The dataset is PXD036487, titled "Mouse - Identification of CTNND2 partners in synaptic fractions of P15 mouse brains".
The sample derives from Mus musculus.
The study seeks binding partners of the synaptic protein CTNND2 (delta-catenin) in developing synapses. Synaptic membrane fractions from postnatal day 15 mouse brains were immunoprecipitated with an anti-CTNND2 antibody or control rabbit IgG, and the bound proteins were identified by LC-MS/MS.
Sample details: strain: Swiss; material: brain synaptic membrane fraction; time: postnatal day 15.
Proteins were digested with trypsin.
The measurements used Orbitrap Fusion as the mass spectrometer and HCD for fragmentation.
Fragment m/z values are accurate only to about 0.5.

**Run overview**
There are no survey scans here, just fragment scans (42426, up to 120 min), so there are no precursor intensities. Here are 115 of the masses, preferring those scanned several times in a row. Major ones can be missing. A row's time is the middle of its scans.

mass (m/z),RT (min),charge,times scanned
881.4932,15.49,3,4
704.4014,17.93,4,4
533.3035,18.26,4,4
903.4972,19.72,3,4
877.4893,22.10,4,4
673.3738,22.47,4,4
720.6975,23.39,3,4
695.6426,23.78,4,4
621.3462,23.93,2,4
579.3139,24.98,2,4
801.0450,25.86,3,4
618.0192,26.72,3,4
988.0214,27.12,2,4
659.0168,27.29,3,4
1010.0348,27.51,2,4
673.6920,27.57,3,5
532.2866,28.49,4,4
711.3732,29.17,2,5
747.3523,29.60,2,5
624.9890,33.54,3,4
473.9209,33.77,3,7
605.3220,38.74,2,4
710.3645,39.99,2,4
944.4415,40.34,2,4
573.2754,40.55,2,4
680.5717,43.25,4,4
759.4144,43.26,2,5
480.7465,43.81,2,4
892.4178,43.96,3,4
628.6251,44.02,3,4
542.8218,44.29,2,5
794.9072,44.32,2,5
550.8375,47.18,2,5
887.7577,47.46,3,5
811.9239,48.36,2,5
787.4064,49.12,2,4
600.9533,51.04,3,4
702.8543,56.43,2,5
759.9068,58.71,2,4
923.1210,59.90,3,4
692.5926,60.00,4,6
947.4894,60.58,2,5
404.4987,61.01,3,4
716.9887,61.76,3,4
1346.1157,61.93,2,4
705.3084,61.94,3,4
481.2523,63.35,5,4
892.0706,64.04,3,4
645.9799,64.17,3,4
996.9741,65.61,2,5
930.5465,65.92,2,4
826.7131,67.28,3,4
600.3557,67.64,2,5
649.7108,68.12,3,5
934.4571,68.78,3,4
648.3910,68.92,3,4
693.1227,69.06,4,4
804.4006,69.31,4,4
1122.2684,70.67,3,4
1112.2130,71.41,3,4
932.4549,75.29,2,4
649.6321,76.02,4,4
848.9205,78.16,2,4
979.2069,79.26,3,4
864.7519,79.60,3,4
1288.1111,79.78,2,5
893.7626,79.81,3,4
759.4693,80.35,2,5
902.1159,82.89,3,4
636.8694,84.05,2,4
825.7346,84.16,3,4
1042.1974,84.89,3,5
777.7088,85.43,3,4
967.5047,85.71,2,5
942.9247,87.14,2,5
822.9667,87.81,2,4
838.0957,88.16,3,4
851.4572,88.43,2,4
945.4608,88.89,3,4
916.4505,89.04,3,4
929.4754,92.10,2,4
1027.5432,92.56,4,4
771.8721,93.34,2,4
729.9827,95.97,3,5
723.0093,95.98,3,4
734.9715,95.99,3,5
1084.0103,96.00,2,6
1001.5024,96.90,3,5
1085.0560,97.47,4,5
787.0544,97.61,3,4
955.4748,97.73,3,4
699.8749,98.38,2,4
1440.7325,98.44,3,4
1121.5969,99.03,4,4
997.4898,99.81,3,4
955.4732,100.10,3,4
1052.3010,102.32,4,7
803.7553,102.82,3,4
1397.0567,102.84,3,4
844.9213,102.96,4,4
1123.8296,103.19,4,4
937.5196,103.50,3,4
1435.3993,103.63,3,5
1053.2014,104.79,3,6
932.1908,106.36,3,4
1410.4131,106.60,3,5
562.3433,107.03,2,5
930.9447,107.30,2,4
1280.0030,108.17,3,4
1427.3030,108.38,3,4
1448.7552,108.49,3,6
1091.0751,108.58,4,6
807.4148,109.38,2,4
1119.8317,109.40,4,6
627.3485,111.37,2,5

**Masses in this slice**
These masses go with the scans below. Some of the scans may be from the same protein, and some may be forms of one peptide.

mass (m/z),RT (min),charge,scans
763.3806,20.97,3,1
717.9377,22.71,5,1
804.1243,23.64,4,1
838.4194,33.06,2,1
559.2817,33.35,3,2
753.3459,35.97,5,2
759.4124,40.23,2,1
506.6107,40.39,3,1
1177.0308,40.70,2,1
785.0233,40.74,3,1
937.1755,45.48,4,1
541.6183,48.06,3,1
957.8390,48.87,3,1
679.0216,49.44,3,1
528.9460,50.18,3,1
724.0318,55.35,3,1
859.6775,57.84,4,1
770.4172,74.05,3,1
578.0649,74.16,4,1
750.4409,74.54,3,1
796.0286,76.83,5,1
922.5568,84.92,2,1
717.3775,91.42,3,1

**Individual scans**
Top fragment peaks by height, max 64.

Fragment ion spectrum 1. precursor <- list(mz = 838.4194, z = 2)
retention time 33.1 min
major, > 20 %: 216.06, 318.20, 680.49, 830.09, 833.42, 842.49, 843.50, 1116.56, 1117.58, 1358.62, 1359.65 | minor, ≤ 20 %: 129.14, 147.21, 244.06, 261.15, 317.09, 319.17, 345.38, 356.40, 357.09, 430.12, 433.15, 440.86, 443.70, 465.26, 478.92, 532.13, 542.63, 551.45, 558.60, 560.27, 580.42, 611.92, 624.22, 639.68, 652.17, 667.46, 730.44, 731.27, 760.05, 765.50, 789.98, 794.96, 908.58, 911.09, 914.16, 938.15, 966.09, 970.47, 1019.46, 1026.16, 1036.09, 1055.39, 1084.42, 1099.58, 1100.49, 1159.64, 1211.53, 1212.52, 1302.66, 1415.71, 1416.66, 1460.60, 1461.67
Hits:
- SQTGWPRGVNQFGNK, confident
From: Cleavage and polyadenylation specificity factor subunit 5 (Nudt21, Q9CQF3)
Labelled peaks: 129.14: y1-H2O | 147.21: y1 | 216.06: b2 | 244.06: y2-NH3 | 261.15: y2 | 317.09: b3 | 318.20: y3 | 357.09: b4-NH3 | 465.26: y4 | 532.13: a5 | 558.60: y10++ | 560.27: b5 | 680.49: y12++ | 765.50: b14++ | 794.96: y14++ | 1019.46: y9 | 1099.58: y10-NH3 | 1100.49: y10-NH3 iso1 | 1116.56: y10 | 1211.53: b11 | 1212.52: b11 iso1 | 1302.66: y11 | 1358.62: b12 | 1359.65: y12 | 1415.71: b13 | 1416.66: b13 iso1 | 1460.60: y13 | 1461.67: y13 iso1

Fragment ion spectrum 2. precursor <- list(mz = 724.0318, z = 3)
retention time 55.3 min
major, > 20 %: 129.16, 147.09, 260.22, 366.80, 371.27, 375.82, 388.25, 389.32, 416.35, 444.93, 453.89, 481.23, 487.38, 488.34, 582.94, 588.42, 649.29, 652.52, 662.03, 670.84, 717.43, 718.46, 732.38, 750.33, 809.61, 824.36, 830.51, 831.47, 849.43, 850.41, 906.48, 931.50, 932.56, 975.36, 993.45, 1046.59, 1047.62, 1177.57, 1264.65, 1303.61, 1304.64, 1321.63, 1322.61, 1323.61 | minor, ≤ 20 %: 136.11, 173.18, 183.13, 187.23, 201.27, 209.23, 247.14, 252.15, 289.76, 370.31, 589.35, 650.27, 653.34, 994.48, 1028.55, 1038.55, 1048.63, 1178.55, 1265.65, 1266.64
Hits:
- HAGAGSPATVGSMDTLETVQLK, confident
From: Testis-specific Y-encoded-like protein 5 (Tspyl5, Q69ZB3)
Labelled peaks: 129.16: y1-H2O | 147.09: y1 | 209.23: b2 | 260.22: y2 | 289.76: b7++ | 370.31: y3-H2O | 371.27: y3-NH3 | 375.82: b9++ | 388.25: y3 | 444.93: b11-H2O++ | 453.89: b11++ | 481.23: b6 | 487.38: y4 | 588.42: y5 | 589.35: y5 iso1 | 649.29: b8 | 650.27: b8 iso1 | 652.52: y12-H2O++ | 670.84: b15++ | 717.43: y6 | 732.38: b9-H2O | 750.33: b9 | 830.51: y7 | 831.47: y7 iso1 | 849.43: b10 | 850.41: b10 iso1 | 906.48: b11 | 931.50: y8 | 932.56: y8 iso1 | 993.45: b12 | 994.48: b12 iso1 | 1028.55: y9-H2O | 1046.59: y9 | 1047.62: y9 iso1 | 1177.57: y10 | 1178.55: y10 iso1 | 1264.65: y11 | 1265.65: y11 iso1 | 1321.63: y12 | 1322.61: y12 iso1

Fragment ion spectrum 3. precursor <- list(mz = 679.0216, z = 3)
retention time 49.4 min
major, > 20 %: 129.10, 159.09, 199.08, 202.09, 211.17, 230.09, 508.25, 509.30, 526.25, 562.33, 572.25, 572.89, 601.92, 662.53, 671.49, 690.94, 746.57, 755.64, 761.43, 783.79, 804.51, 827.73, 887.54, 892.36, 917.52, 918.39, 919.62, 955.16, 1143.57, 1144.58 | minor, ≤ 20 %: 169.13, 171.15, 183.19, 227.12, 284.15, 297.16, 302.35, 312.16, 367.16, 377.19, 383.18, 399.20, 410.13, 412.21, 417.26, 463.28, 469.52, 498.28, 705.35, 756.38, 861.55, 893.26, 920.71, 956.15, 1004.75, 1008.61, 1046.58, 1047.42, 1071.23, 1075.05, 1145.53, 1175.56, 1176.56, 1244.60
Hits:
- NSGPAVPAPTPEGVQAVNTTK, confident
From: a variant or close relative of Treacle protein (Tcof1, O08784)
Labelled peaks: 129.10: y1-H2O | 202.09: b2 | 399.20: a5 | 410.13: b5-NH3 | 463.28: y4 | 498.28: a6 | 508.25: b6-H2O | 509.30: b6-NH3 | 526.25: b6 | 562.33: y5 | 572.25: y11++ | 671.49: y13++ | 755.64: y15++ | 761.43: y7 | 892.36: b10 | 917.52: y9 | 918.39: y9 iso1 | 1046.58: y10 | 1143.57: y11 | 1144.58: y11 iso1 | 1175.56: b13 | 1176.56: b13 iso1 | 1244.60: y12

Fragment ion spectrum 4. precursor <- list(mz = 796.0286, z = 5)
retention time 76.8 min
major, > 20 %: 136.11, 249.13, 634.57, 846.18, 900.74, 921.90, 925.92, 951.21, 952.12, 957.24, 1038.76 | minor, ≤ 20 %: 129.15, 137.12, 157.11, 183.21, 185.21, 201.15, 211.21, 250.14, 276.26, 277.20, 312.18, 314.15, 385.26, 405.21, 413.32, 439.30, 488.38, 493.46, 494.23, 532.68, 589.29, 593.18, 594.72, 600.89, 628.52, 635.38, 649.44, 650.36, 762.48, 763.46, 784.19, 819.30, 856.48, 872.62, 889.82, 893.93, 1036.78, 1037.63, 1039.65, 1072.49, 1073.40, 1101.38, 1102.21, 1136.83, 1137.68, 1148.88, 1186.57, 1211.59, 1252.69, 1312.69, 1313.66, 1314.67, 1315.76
Hits:
- YIQQTKPLTLERTINLYPLTNYTFGTKEPLYEK, confident
From: Cleavage and polyadenylation specificity factor subunit 5 (Nudt21, Q9CQF3)
Labelled peaks: 129.15: y1-H2O | 136.11: imm(Y) | 249.13: a2 | 276.26: y2 | 277.20: b2 | 405.21: b3 | 439.30: y3 | 634.57: y16+++ or b5 | 649.44: y5 | 762.48: b6 | 846.18: y14++ | 900.74: b15++ | 951.21: y16++ | 957.24: b16++ | 1038.76: b17++ | 1072.49: y27+++ | 1148.88: y29+++ | 1186.57: b10 | 1211.59: y10 | 1312.69: y11 | 1313.66: y11 iso1

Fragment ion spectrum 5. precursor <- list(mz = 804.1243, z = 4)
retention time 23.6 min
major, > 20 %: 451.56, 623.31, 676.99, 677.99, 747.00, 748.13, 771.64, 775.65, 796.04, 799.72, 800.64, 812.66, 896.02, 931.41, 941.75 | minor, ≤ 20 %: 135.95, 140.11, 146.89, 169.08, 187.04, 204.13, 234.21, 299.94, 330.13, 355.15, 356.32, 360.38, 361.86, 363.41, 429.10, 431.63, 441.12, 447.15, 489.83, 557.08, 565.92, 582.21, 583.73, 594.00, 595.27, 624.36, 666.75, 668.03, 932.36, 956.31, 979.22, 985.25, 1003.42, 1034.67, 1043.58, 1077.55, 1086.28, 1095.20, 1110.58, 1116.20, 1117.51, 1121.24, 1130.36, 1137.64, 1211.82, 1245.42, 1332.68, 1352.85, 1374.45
Hits:
- GKGHSGSSEESSDSEEEAAPAASAAQAKPALEK, fairly confident
From: Treacle protein (Tcof1, O08784)
Labelled peaks: 146.89: y1 | 169.08: b2-NH3 | 234.21: b5++ | 565.92: b12++ | 623.31: b13++ | 666.75: b14++ | 676.99: y14++ | 748.13: y16++ | 796.04: b16++ | 799.72: precursor-H2O++++ | 812.66: y17++ | 896.02: b18++ | 931.41: b19++ | 941.75: y19++ | 956.31: b10 | 985.25: y20++ or y30-H2O+++ | 1043.58: b11 | 1130.36: b12 | 1245.42: b13 | 1332.68: b14 | 1352.85: y14 | 1374.45: y28++

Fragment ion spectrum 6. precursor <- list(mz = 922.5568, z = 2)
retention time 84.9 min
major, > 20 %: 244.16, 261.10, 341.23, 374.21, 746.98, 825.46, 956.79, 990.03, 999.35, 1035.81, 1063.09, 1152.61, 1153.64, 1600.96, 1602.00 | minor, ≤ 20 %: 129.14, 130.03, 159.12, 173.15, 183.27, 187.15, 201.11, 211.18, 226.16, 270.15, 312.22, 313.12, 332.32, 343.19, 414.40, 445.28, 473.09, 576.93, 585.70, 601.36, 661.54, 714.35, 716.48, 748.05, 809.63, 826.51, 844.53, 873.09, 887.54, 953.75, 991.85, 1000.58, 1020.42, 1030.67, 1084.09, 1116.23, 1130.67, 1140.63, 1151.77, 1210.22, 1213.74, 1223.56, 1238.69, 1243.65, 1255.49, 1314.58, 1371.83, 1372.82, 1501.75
Hits:
- LFLVQLQEKALFAVPK, confident
From: Cleavage and polyadenylation specificity factor subunit 5 (Nudt21, Q9CQF3)
Labelled peaks: 129.14: y1-H2O | 226.16: y2-H2O | 244.16: y2 | 261.10: b2 | 343.19: y3 | 374.21: b3 | 414.40: y4 | 445.28: a4 | 601.36: b5 | 714.35: b6 | 825.46: b7-NH3 | 826.51: b7-NH3 iso1 | 1130.67: y10 | 1152.61: b10-H2O | 1243.65: y11 | 1371.83: y12 | 1372.82: y12 iso1 | 1501.75: b13 | 1600.96: b14 | 1602.00: b14 iso1

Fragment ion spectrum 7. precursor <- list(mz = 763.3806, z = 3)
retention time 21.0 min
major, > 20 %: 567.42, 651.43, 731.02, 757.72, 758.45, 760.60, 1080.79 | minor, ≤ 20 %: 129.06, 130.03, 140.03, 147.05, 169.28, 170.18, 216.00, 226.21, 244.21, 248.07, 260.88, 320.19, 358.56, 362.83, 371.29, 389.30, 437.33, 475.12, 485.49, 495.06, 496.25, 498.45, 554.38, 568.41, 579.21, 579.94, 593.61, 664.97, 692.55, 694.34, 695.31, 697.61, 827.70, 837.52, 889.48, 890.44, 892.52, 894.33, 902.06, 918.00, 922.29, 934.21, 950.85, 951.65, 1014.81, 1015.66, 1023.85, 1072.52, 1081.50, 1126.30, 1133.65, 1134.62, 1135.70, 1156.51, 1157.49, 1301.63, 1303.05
Hits: unassigned

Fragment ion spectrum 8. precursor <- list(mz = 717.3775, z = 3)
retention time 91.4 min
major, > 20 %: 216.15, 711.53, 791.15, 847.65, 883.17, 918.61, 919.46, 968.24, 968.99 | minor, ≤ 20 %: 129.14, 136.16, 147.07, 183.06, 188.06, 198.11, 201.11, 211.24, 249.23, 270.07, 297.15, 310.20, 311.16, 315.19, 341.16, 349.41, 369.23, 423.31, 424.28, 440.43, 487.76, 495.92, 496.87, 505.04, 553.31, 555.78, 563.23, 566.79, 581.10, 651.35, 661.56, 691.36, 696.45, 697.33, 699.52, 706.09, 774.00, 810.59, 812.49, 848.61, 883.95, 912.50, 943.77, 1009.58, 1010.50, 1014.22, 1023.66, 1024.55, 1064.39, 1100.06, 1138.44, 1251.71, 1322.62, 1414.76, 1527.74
Hits:
- NTVAAIEEALDVDRMVLYK, confident
From: Arf-GAP with SH3 domain, ANK repeat and PH domain-containing protein 2 (Asap2, Q7SIG6)
Labelled peaks: 129.14: y1-H2O | 136.16: imm(Y) | 147.07: y1 | 188.06: a2 | 198.11: b2-H2O | 216.15: b2 | 297.15: b3-H2O | 310.20: y2 | 315.19: b3 | 369.23: b4-NH3 | 423.31: y3 | 553.31: b6-NH3 | 699.52: b7 | 711.53: precursor-H2O+++ | 791.15: y13++ | 847.65: y14++ | 883.17: y15++ | 918.61: y16++ | 968.24: y17++ | 1009.58: y18-H2O++ | 1023.66: y8 | 1024.55: y8 iso1 | 1251.71: y10 | 1322.62: y11

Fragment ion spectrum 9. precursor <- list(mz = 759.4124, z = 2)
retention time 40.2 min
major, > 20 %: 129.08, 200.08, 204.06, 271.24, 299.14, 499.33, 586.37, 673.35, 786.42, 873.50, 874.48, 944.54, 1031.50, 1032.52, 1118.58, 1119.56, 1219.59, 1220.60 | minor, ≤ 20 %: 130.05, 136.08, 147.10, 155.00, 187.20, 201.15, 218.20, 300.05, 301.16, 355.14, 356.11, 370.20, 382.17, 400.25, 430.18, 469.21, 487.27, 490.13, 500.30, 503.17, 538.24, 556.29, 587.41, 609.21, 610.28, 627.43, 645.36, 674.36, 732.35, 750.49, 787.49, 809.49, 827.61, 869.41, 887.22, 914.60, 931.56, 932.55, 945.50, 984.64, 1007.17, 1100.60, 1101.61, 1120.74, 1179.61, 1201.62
Hits:
- AGAVTSSASLSSPALAK, confident
From: Treacle protein (Tcof1, O08784)
Labelled peaks: 129.08: b2 | 147.10: y1 | 200.08: b3 | 218.20: y2 | 271.24: a4 | 299.14: b4 | 382.17: b5-H2O | 400.25: b5 | 469.21: b6-H2O | 487.27: b6 | 499.33: y5 | 500.30: y5 iso1 | 556.29: b7-H2O | 586.37: y6 | 587.41: y6 iso1 | 645.36: b8 | 673.35: y7 | 674.36: y7 iso1 | 732.35: b9 | 750.49: precursor-H2O++ | 786.42: y8 | 787.49: y8 iso1 | 873.50: y9 | 874.48: y9 iso1 | 932.55: b11 | 944.54: y10 | 945.50: y10 iso1 | 1031.50: y11 | 1032.52: y11 iso1 | 1100.60: y12-H2O | 1118.58: y12 | 1119.56: y12 iso1 | 1201.62: y13-H2O | 1219.59: y13 | 1220.60: y13 iso1

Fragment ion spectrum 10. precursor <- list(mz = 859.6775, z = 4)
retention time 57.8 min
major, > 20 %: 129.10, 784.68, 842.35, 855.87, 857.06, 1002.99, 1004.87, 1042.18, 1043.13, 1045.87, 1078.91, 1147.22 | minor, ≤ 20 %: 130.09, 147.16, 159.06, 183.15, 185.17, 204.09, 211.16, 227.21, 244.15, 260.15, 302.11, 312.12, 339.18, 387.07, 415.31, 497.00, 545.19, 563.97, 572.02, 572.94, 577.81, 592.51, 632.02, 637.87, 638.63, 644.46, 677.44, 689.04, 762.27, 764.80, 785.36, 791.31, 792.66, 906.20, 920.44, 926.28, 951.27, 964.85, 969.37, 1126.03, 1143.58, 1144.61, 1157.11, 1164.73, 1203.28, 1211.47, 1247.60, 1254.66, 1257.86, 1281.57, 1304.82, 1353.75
Hits:
- WDKDDFESEEEDVKTTQPIQSVGKPSSIIK, confident
From: E3 ubiquitin-protein ligase RBBP6 (Rbbp6, P97868)
Labelled peaks: 129.10: y1-H2O | 147.16: y1 | 159.06: imm(W) | 260.15: y2 | 302.11: b2 | 387.07: y7++ | 415.31: y8++ | 545.19: b4 | 637.87: y18+++ | 644.46: y6 | 677.44: y13++ | 762.27: y21+++ | 842.35: y16++ | 926.28: y25+++ | 964.85: y26+++ | 1002.99: y27+++ | 1042.18: b17++ | 1045.87: y28+++ | 1143.58: y11 | 1144.61: y11 iso1 | 1147.22: b19++ | 1211.47: b20++ | 1254.66: b21++ | 1281.57: b10 | 1353.75: y13

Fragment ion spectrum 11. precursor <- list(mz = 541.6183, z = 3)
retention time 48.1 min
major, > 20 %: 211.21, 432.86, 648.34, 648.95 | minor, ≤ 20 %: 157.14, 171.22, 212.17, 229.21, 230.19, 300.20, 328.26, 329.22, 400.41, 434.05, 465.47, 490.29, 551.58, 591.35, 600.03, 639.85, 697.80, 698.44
Hits:
- [Acetyl]-SVVPPNRSQTGWPR, fairly confident
From: Cleavage and polyadenylation specificity factor subunit 5 (Nudt21, Q9CQF3)
Labelled peaks: 211.21: b2-H2O | 229.21: b2 | 300.20: a3 | 328.26: b3 | 432.86: y11+++ | 600.03: y10++ | 648.34: y11++ | 697.80: y12++

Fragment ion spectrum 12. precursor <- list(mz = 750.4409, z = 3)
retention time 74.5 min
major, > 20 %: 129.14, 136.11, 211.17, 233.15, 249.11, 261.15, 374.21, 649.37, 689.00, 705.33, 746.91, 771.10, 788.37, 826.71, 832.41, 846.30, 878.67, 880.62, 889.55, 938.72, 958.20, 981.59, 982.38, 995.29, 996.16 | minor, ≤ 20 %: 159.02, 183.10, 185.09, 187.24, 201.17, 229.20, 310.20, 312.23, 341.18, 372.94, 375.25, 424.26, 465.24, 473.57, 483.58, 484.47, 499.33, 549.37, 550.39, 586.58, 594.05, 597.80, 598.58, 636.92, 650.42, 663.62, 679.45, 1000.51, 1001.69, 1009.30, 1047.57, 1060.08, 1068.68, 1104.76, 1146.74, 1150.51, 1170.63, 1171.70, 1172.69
Against scan 6, this peptide measures about 405.20 Da heavier. The peaks in common include scan 6's b2 and b3. Shifted by that mass: scan 6's y2 to 649.37 (y5 here).
Hits:
- LFLVQLQEKALFAVPKNYK, confident
From: Cleavage and polyadenylation specificity factor subunit 5 (Nudt21, Q9CQF3)
Labelled peaks: 129.14: y1-H2O | 136.11: imm(Y) | 233.15: a2 | 261.15: b2 | 310.20: y2 | 374.21: b3 | 375.25: b3 iso1 | 424.26: y3 | 550.39: b9++ or y14+++ | 649.37: y5 | 650.42: y5 iso1 | 938.72: y16++ | 995.29: y17++ | 1068.68: y18++ | 1150.51: y10 | 1170.63: b10 | 1171.70: b10 iso1

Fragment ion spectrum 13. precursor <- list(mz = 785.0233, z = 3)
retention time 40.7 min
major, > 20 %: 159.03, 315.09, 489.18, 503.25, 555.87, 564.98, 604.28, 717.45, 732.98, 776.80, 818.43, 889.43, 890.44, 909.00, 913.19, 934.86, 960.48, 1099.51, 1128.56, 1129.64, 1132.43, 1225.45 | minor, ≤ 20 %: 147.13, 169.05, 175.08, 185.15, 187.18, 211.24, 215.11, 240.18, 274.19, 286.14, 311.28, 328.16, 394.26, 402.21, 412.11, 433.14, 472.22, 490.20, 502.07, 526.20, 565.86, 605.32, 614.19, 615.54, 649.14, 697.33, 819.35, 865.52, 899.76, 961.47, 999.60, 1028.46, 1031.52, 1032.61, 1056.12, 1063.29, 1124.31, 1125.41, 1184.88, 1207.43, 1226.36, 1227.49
Hits:
- SSEESESDSGETPAAATLTTSPAK, confident
From: Treacle protein (Tcof1, O08784)
Labelled peaks: 147.13: y1 | 175.08: b2 | 286.14: b3-H2O | 315.09: y3 | 402.21: y4 | 433.14: b4 | 502.07: b5-H2O | 503.25: y5 | 555.87: y12-H2O++ | 564.98: y12++ | 604.28: y6 | 605.32: y6 iso1 | 615.54: y13++ | 649.14: b6 | 697.33: b14++ | 717.45: y7 | 732.98: b15++ | 818.43: y8 | 819.35: y8 iso1 | 889.43: y9 | 890.44: y9 iso1 | 960.48: y10 | 961.47: y10 iso1 | 1031.52: y11 | 1124.31: b11 | 1128.56: y12 | 1129.64: y12 iso1 | 1207.43: b12-H2O | 1225.45: b12 | 1226.36: b12 iso1

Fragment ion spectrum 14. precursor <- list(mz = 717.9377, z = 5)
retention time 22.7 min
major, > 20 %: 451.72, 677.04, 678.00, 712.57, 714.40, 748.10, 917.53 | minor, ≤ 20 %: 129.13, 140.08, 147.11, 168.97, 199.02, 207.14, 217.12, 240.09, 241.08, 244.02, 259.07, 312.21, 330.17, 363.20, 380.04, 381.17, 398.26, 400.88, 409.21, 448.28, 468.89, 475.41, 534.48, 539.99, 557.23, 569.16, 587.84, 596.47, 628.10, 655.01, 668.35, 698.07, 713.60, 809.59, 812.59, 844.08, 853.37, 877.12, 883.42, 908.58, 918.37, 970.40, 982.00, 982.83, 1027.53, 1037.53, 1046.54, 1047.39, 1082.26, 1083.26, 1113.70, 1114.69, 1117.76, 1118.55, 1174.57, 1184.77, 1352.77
Compared with scan 5, the neutral mass is about 372.18 Da heavier. Recurring here: scan 5's y1, y14, y14++, y16++ and y17++. Moved by the same mass, divided by the ion's charge: that scan's b13++ to 809.59 (b16++ here), b16++ to 982.00 (b19++ here), b18++ to 1082.26 (b21++ here), b19++ to 1117.76 (b22++ here).
Hits:
- TDRGKGHSGSSEESSDSEEEAAPAASAAQAKPALEK, fairly confident
From: Treacle protein (Tcof1, O08784)
Labelled peaks: 129.13: y1-H2O | 147.11: y1 | 199.02: b2-H2O | 217.12: b2 | 259.07: y2-NH3 | 557.23: y5 | 628.10: y19+++ | 655.01: b19+++ | 668.35: y6-NH3 | 677.04: y14++ | 698.07: b20+++ | 712.57: y15++ | 714.40: precursor-H2O^5 | 748.10: y16++ | 809.59: b16++ | 812.59: y17++ | 844.08: b17-H2O++ | 877.12: y18++ | 917.53: b18++ | 982.00: b19++ | 1046.54: b20++ | 1082.26: b21++ | 1113.70: y11 | 1114.69: y11 iso1 | 1117.76: b22++ | 1184.77: y12 | 1352.77: y14

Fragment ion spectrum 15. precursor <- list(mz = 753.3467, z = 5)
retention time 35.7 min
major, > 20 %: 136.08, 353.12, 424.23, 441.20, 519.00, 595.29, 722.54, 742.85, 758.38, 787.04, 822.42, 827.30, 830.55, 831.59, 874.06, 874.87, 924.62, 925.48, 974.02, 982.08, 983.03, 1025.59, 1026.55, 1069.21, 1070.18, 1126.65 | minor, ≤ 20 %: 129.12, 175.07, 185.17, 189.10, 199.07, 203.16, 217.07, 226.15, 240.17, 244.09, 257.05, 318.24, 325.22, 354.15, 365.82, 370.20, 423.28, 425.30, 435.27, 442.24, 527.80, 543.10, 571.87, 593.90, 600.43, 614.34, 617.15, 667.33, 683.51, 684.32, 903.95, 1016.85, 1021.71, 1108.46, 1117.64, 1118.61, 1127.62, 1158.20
Hits:
- QQLAPGYPKAPGSSEDSSDTSSEDEEDAKRPQMPK, confident
From: a variant or close relative of Treacle protein (Tcof1, O08784)
Labelled peaks: 129.12: y1-H2O or b2++ | 136.08: imm(Y) | 226.15: y2-H2O | 244.09: y2 | 257.05: b2 | 353.12: b3-NH3 | 354.15: b3-NH3 iso1 | 370.20: b3 | 423.28: b4-H2O | 424.23: b4-NH3 | 425.30: b4-NH3 iso1 | 441.20: b4 | 442.24: b4 iso1 | 527.80: b10++ | 595.29: b6 | 600.43: y5 or y10++ | 722.54: y12++ | 758.38: b7 | 787.04: y13++ | 830.55: y14++ | 874.06: y15++ | 903.95: y25+++ | 924.62: y16++ | 982.08: y17++ | 1025.59: y18++ | 1069.21: y19++ | 1108.46: y31+++ | 1117.64: y20-H2O++ | 1126.65: y20++

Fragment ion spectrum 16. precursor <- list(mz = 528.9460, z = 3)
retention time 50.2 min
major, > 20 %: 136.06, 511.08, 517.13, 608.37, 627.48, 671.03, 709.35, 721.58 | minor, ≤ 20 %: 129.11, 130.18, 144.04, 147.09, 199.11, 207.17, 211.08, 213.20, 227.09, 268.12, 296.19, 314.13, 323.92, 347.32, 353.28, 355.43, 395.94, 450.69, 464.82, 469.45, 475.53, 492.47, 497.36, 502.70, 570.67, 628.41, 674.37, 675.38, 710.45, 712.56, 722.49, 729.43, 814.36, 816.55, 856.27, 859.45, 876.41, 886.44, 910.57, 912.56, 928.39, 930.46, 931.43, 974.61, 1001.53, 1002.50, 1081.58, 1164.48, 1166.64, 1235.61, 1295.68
Hits:
- [Acetyl]-TTSIRQFTSSSSIK, confident
From: Keratin, type I cytoskeletal 17 (KRT17, Q04695, Homo sapiens) (or a close relative), a common contaminant
Labelled peaks: 129.11: y1-H2O | 144.04: b1 | 147.09: y1 | 227.09: b2-H2O | 314.13: b3-H2O | 347.32: y3 | 355.43: y7++ | 570.67: y10++ | 608.37: y6 | 627.48: y11++ | 671.03: y12++ | 709.35: y7 | 710.45: y7 iso1 | 712.56: y13-H2O++ | 721.58: y13++ | 729.43: b6 | 859.45: b7-NH3 | 876.41: b7

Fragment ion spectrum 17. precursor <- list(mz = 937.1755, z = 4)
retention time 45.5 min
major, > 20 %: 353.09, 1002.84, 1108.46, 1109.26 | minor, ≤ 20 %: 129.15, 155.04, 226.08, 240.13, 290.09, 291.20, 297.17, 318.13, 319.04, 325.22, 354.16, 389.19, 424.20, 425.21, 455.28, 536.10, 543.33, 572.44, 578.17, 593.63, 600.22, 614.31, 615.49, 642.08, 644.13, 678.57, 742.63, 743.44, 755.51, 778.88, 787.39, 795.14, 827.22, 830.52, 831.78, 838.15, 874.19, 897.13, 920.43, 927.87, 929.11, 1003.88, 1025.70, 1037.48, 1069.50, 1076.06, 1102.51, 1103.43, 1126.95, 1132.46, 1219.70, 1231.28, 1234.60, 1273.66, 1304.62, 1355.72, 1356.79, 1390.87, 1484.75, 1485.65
Compared with scan 15, this peptide measures about 17.02 Da lighter. Shared peaks include scan 15's y14++, y18++ and y31+++. Moved by the same mass: that scan's b2 to 240.13, b3 to 353.09, b4 to 424.20.
Hits:
- [Gln->pyro-Glu]-QQLAPGYPKAPGSSEDSSDTSSEDEEDAKRPQMPK, confident
From: a variant or close relative of Treacle protein (Tcof1, O08784)
Labelled peaks: 240.13: b2 | 325.22: a3 | 353.09: b3 | 354.16: b3 iso1 | 424.20: b4 | 425.21: b4 iso1 | 830.52: y14++ | 1002.84: y28+++ | 1025.70: y18++ | 1037.48: b10 | 1108.46: y31+++ | 1234.60: y22++

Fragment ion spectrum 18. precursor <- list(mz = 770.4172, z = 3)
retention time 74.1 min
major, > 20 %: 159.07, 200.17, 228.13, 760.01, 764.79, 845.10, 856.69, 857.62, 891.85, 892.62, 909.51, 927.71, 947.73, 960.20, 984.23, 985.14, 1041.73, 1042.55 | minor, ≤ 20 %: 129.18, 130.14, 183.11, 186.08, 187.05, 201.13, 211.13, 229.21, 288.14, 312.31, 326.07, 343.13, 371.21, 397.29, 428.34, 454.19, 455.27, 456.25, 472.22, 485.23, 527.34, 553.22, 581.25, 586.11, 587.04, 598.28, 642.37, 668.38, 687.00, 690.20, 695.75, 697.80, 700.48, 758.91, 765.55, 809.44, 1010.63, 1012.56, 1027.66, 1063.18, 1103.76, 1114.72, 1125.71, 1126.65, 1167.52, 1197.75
Hits:
- NLDLAAPTAEEAQRWVRGLAK, fairly confident
From: 1-phosphatidylinositol 4,5-bisphosphate phosphodiesterase delta-3 (Plcd3, Q8K2J0)
Labelled peaks: 129.18: y1-H2O | 159.07: imm(W) | 200.17: a2 or y2-H2O | 211.13: b2-NH3 | 228.13: b2 | 326.07: b3-NH3 | 343.13: b3 | 371.21: y4-NH3 | 456.25: b4 | 581.25: b6-NH3 | 598.28: b6 | 856.69: y15++ | 891.85: y16++ | 927.71: y17++ | 984.23: y18++ | 1041.73: y19++ | 1125.71: b11

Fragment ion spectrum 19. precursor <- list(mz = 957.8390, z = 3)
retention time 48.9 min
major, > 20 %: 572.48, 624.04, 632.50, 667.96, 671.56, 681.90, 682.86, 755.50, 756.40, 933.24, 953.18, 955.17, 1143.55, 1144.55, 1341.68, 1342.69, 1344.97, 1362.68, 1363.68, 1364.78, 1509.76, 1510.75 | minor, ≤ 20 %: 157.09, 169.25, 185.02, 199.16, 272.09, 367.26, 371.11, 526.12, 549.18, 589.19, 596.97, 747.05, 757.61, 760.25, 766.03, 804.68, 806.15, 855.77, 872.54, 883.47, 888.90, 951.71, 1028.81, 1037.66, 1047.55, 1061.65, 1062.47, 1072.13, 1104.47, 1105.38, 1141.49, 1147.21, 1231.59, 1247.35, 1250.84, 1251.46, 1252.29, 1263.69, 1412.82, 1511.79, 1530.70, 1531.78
Relative to scan 3, this peptide measures about 836.45 Da heavier. Shared peaks include that scan's y11, y11++, y13++ and y15++. Shifted by that mass: that scan's b6 to 1362.68 (b14 here).
Hits:
- SPPVSVNRNSGPAVPAPTPEGVQAVNTTK, fairly confident
From: a variant or close relative of Treacle protein (Tcof1, O08784)
Labelled peaks: 157.09: a2 | 185.02: b2 | 549.18: b6-H2O | 572.48: y11++ | 596.97: b12++ | 632.50: b13++ | 671.56: y13++ | 681.90: b14++ | 755.50: y15++ | 766.03: b16++ | 855.77: b18-H2O++ | 888.90: y18++ | 1143.55: y11 | 1263.69: b13 | 1341.68: y13 | 1342.69: y13 iso1 | 1362.68: b14 | 1363.68: b14 iso1 | 1412.82: y14 | 1509.76: y15 | 1510.75: y15 iso1 | 1530.70: b16 | 1531.78: b16 iso1

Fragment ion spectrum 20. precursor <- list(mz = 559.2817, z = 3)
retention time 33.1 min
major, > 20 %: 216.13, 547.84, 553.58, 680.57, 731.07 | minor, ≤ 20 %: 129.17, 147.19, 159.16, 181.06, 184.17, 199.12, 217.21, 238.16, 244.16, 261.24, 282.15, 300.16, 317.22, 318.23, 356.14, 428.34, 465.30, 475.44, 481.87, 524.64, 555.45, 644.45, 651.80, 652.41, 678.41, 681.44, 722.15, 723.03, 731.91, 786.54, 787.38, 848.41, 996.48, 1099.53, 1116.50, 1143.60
The same neutral mass as scan 1, in a different charge state and at about the same time. Shared peaks include scan 1's b2, b3, y1, y2, y4 and y12++.
Hits:
- SQTGWPRGVNQFGNK, confident
From: Cleavage and polyadenylation specificity factor subunit 5 (Nudt21, Q9CQF3)
Labelled peaks: 129.17: y1-H2O | 147.19: y1 | 159.16: imm(W) | 199.12: b2-NH3 | 216.13: b2 | 261.24: y2 | 317.22: b3 | 465.30: y4 | 553.58: precursor-H2O+++ | 651.80: y11++ | 680.57: y12++ | 722.15: y13-H2O++ | 731.07: y13++

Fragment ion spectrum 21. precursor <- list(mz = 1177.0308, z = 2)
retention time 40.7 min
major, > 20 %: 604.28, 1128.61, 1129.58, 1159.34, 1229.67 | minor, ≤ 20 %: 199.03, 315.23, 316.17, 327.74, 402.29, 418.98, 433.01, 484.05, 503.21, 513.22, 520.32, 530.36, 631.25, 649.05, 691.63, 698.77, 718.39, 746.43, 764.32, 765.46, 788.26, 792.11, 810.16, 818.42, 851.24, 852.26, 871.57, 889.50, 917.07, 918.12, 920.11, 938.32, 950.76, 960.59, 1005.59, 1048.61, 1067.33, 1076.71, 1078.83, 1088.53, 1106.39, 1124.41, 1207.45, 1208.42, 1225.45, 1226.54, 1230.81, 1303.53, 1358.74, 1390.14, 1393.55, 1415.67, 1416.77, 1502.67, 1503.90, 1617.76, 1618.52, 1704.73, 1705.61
Same neutral mass as scan 13, at another charge and at about the same time. Shared peaks include that scan's y3, y4, y5, y6, y8, y9, y10 and y12.
Hits:
- SSEESESDSGETPAAATLTTSPAK, confident
From: Treacle protein (Tcof1, O08784)
Labelled peaks: 315.23: y3 | 402.29: y4 | 503.21: y5 | 520.32: b5 | 604.28: y6 | 631.25: b6-H2O | 718.39: b7-H2O | 818.42: y8 | 851.24: b8 | 871.57: y9-H2O | 889.50: y9 | 938.32: b9 | 960.59: y10 | 1106.39: b11-H2O | 1124.41: b11 | 1128.61: y12 | 1129.58: y12 iso1 | 1207.45: b12-H2O | 1225.45: b12 | 1226.54: b12 iso1 | 1229.67: y13 | 1230.81: y13 iso1 | 1358.74: y14 | 1393.55: b14 | 1415.67: y15 | 1502.67: y16 | 1617.76: y17 | 1704.73: y18 | 1705.61: y18 iso1

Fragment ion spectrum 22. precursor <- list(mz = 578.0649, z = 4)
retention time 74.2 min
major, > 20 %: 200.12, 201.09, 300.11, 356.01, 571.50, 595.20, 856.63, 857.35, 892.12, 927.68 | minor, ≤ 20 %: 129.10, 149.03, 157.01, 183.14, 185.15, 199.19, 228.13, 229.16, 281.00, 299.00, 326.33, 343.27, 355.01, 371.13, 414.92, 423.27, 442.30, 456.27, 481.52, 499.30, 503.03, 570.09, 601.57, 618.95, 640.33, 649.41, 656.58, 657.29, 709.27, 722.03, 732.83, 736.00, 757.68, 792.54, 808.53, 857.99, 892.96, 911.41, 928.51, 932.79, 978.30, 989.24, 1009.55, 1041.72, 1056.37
Same neutral mass as scan 18, in a different charge state and at about the same time. Recurring here: scan 18's b2, b3, b4, y15++, y16++ and y17++.
Hits:
- NLDLAAPTAEEAQRWVRGLAK, confident
From: 1-phosphatidylinositol 4,5-bisphosphate phosphodiesterase delta-3 (Plcd3, Q8K2J0)
Labelled peaks: 129.10: y1-H2O | 200.12: a2 or y2-H2O | 228.13: b2 | 343.27: b3 | 371.13: y4-NH3 | 456.27: b4 | 571.50: y15+++ | 595.20: y16+++ | 618.95: y17+++ | 656.58: y18+++ | 657.29: y11++ | 757.68: y13++ | 856.63: y15++ | 892.12: y16++ | 927.68: y17++

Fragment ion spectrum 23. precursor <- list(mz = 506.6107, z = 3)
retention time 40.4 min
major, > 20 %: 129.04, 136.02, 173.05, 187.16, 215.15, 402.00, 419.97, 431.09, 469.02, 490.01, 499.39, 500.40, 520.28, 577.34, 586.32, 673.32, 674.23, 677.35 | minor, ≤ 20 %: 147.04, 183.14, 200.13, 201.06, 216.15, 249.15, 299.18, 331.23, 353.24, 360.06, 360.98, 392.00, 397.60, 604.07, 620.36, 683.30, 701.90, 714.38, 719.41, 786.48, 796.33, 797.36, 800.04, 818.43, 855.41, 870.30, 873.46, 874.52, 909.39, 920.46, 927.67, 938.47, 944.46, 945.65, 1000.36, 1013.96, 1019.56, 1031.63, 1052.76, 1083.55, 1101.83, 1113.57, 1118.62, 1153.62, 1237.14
The same neutral mass as scan 9, at another charge and at about the same time. Recurring here: that scan's y5, y6, y7, y8, y9, y10, y11 and y12.
Hits:
- AGAVTSSASLSSPALAK, confident
From: Treacle protein (Tcof1, O08784)
Labelled peaks: 129.04: b2 | 147.04: y1 | 200.13: b3 or y2-H2O | 299.18: b4 | 331.23: y3 | 402.00: y4 | 499.39: y5 | 586.32: y6 | 673.32: y7 | 674.23: y7 iso1 | 677.35: b16-H2O++ | 714.38: b9-H2O | 786.48: y8 | 855.41: y9-H2O | 873.46: y9 | 874.52: y9 iso1 | 944.46: y10 | 945.65: y10 iso1 | 1019.56: b12 | 1031.63: y11 | 1118.62: y12

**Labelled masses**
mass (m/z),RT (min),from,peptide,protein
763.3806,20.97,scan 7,not assigned,-
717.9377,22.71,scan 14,TDRGKGHSGSSEESSDSEEEAAPAASAAQAKPALEK,Tcof1
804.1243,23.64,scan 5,GKGHSGSSEESSDSEEEAAPAASAAQAKPALEK,Tcof1
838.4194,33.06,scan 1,SQTGWPRGVNQFGNK,Nudt21
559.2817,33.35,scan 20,SQTGWPRGVNQFGNK,Nudt21
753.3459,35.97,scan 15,QQLAPGYPKAPGSSEDSSDTSSEDEEDAKRPQMPK,a variant or close relative of Tcof1
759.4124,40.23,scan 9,AGAVTSSASLSSPALAK,Tcof1
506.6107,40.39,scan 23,AGAVTSSASLSSPALAK,Tcof1
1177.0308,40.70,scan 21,SSEESESDSGETPAAATLTTSPAK,Tcof1
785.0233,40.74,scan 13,SSEESESDSGETPAAATLTTSPAK,Tcof1
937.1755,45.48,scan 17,[Gln->pyro-Glu]-QQLAPGYPKAPGSSEDSSDTSSEDEEDAKRPQMPK,a variant or close relative of Tcof1
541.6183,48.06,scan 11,[Acetyl]-SVVPPNRSQTGWPR,Nudt21
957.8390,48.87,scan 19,SPPVSVNRNSGPAVPAPTPEGVQAVNTTK,a variant or close relative of Tcof1
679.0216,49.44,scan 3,NSGPAVPAPTPEGVQAVNTTK,a variant or close relative of Tcof1
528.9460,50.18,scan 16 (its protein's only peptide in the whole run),[Acetyl]-TTSIRQFTSSSSIK,"KRT17 of Homo sapiens (or a close relative), a contaminant (rests on one peptide)"
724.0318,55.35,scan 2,HAGAGSPATVGSMDTLETVQLK,Tspyl5
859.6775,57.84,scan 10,WDKDDFESEEEDVKTTQPIQSVGKPSSIIK,Rbbp6
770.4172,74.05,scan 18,NLDLAAPTAEEAQRWVRGLAK,Plcd3
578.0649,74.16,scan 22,NLDLAAPTAEEAQRWVRGLAK,Plcd3
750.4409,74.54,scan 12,LFLVQLQEKALFAVPKNYK,Nudt21
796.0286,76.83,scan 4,YIQQTKPLTLERTINLYPLTNYTFGTKEPLYEK,Nudt21
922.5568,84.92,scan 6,LFLVQLQEKALFAVPK,Nudt21
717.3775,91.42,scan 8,NTVAAIEEALDVDRMVLYK,Asap2

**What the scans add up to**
- Scans 1, 4, 6, 11, 12 and 20: 5 peptides of Cleavage and polyadenylation specificity factor subunit 5 (Nudt21, Q9CQF3). These scans cover residues 2-56 and 174-192 of its 227 residues.
- Scans 3, 5, 9, 13, 14, 15, 17, 19, 21 and 23: 7 peptides of Treacle protein (Tcof1, O08784) or of its close relatives.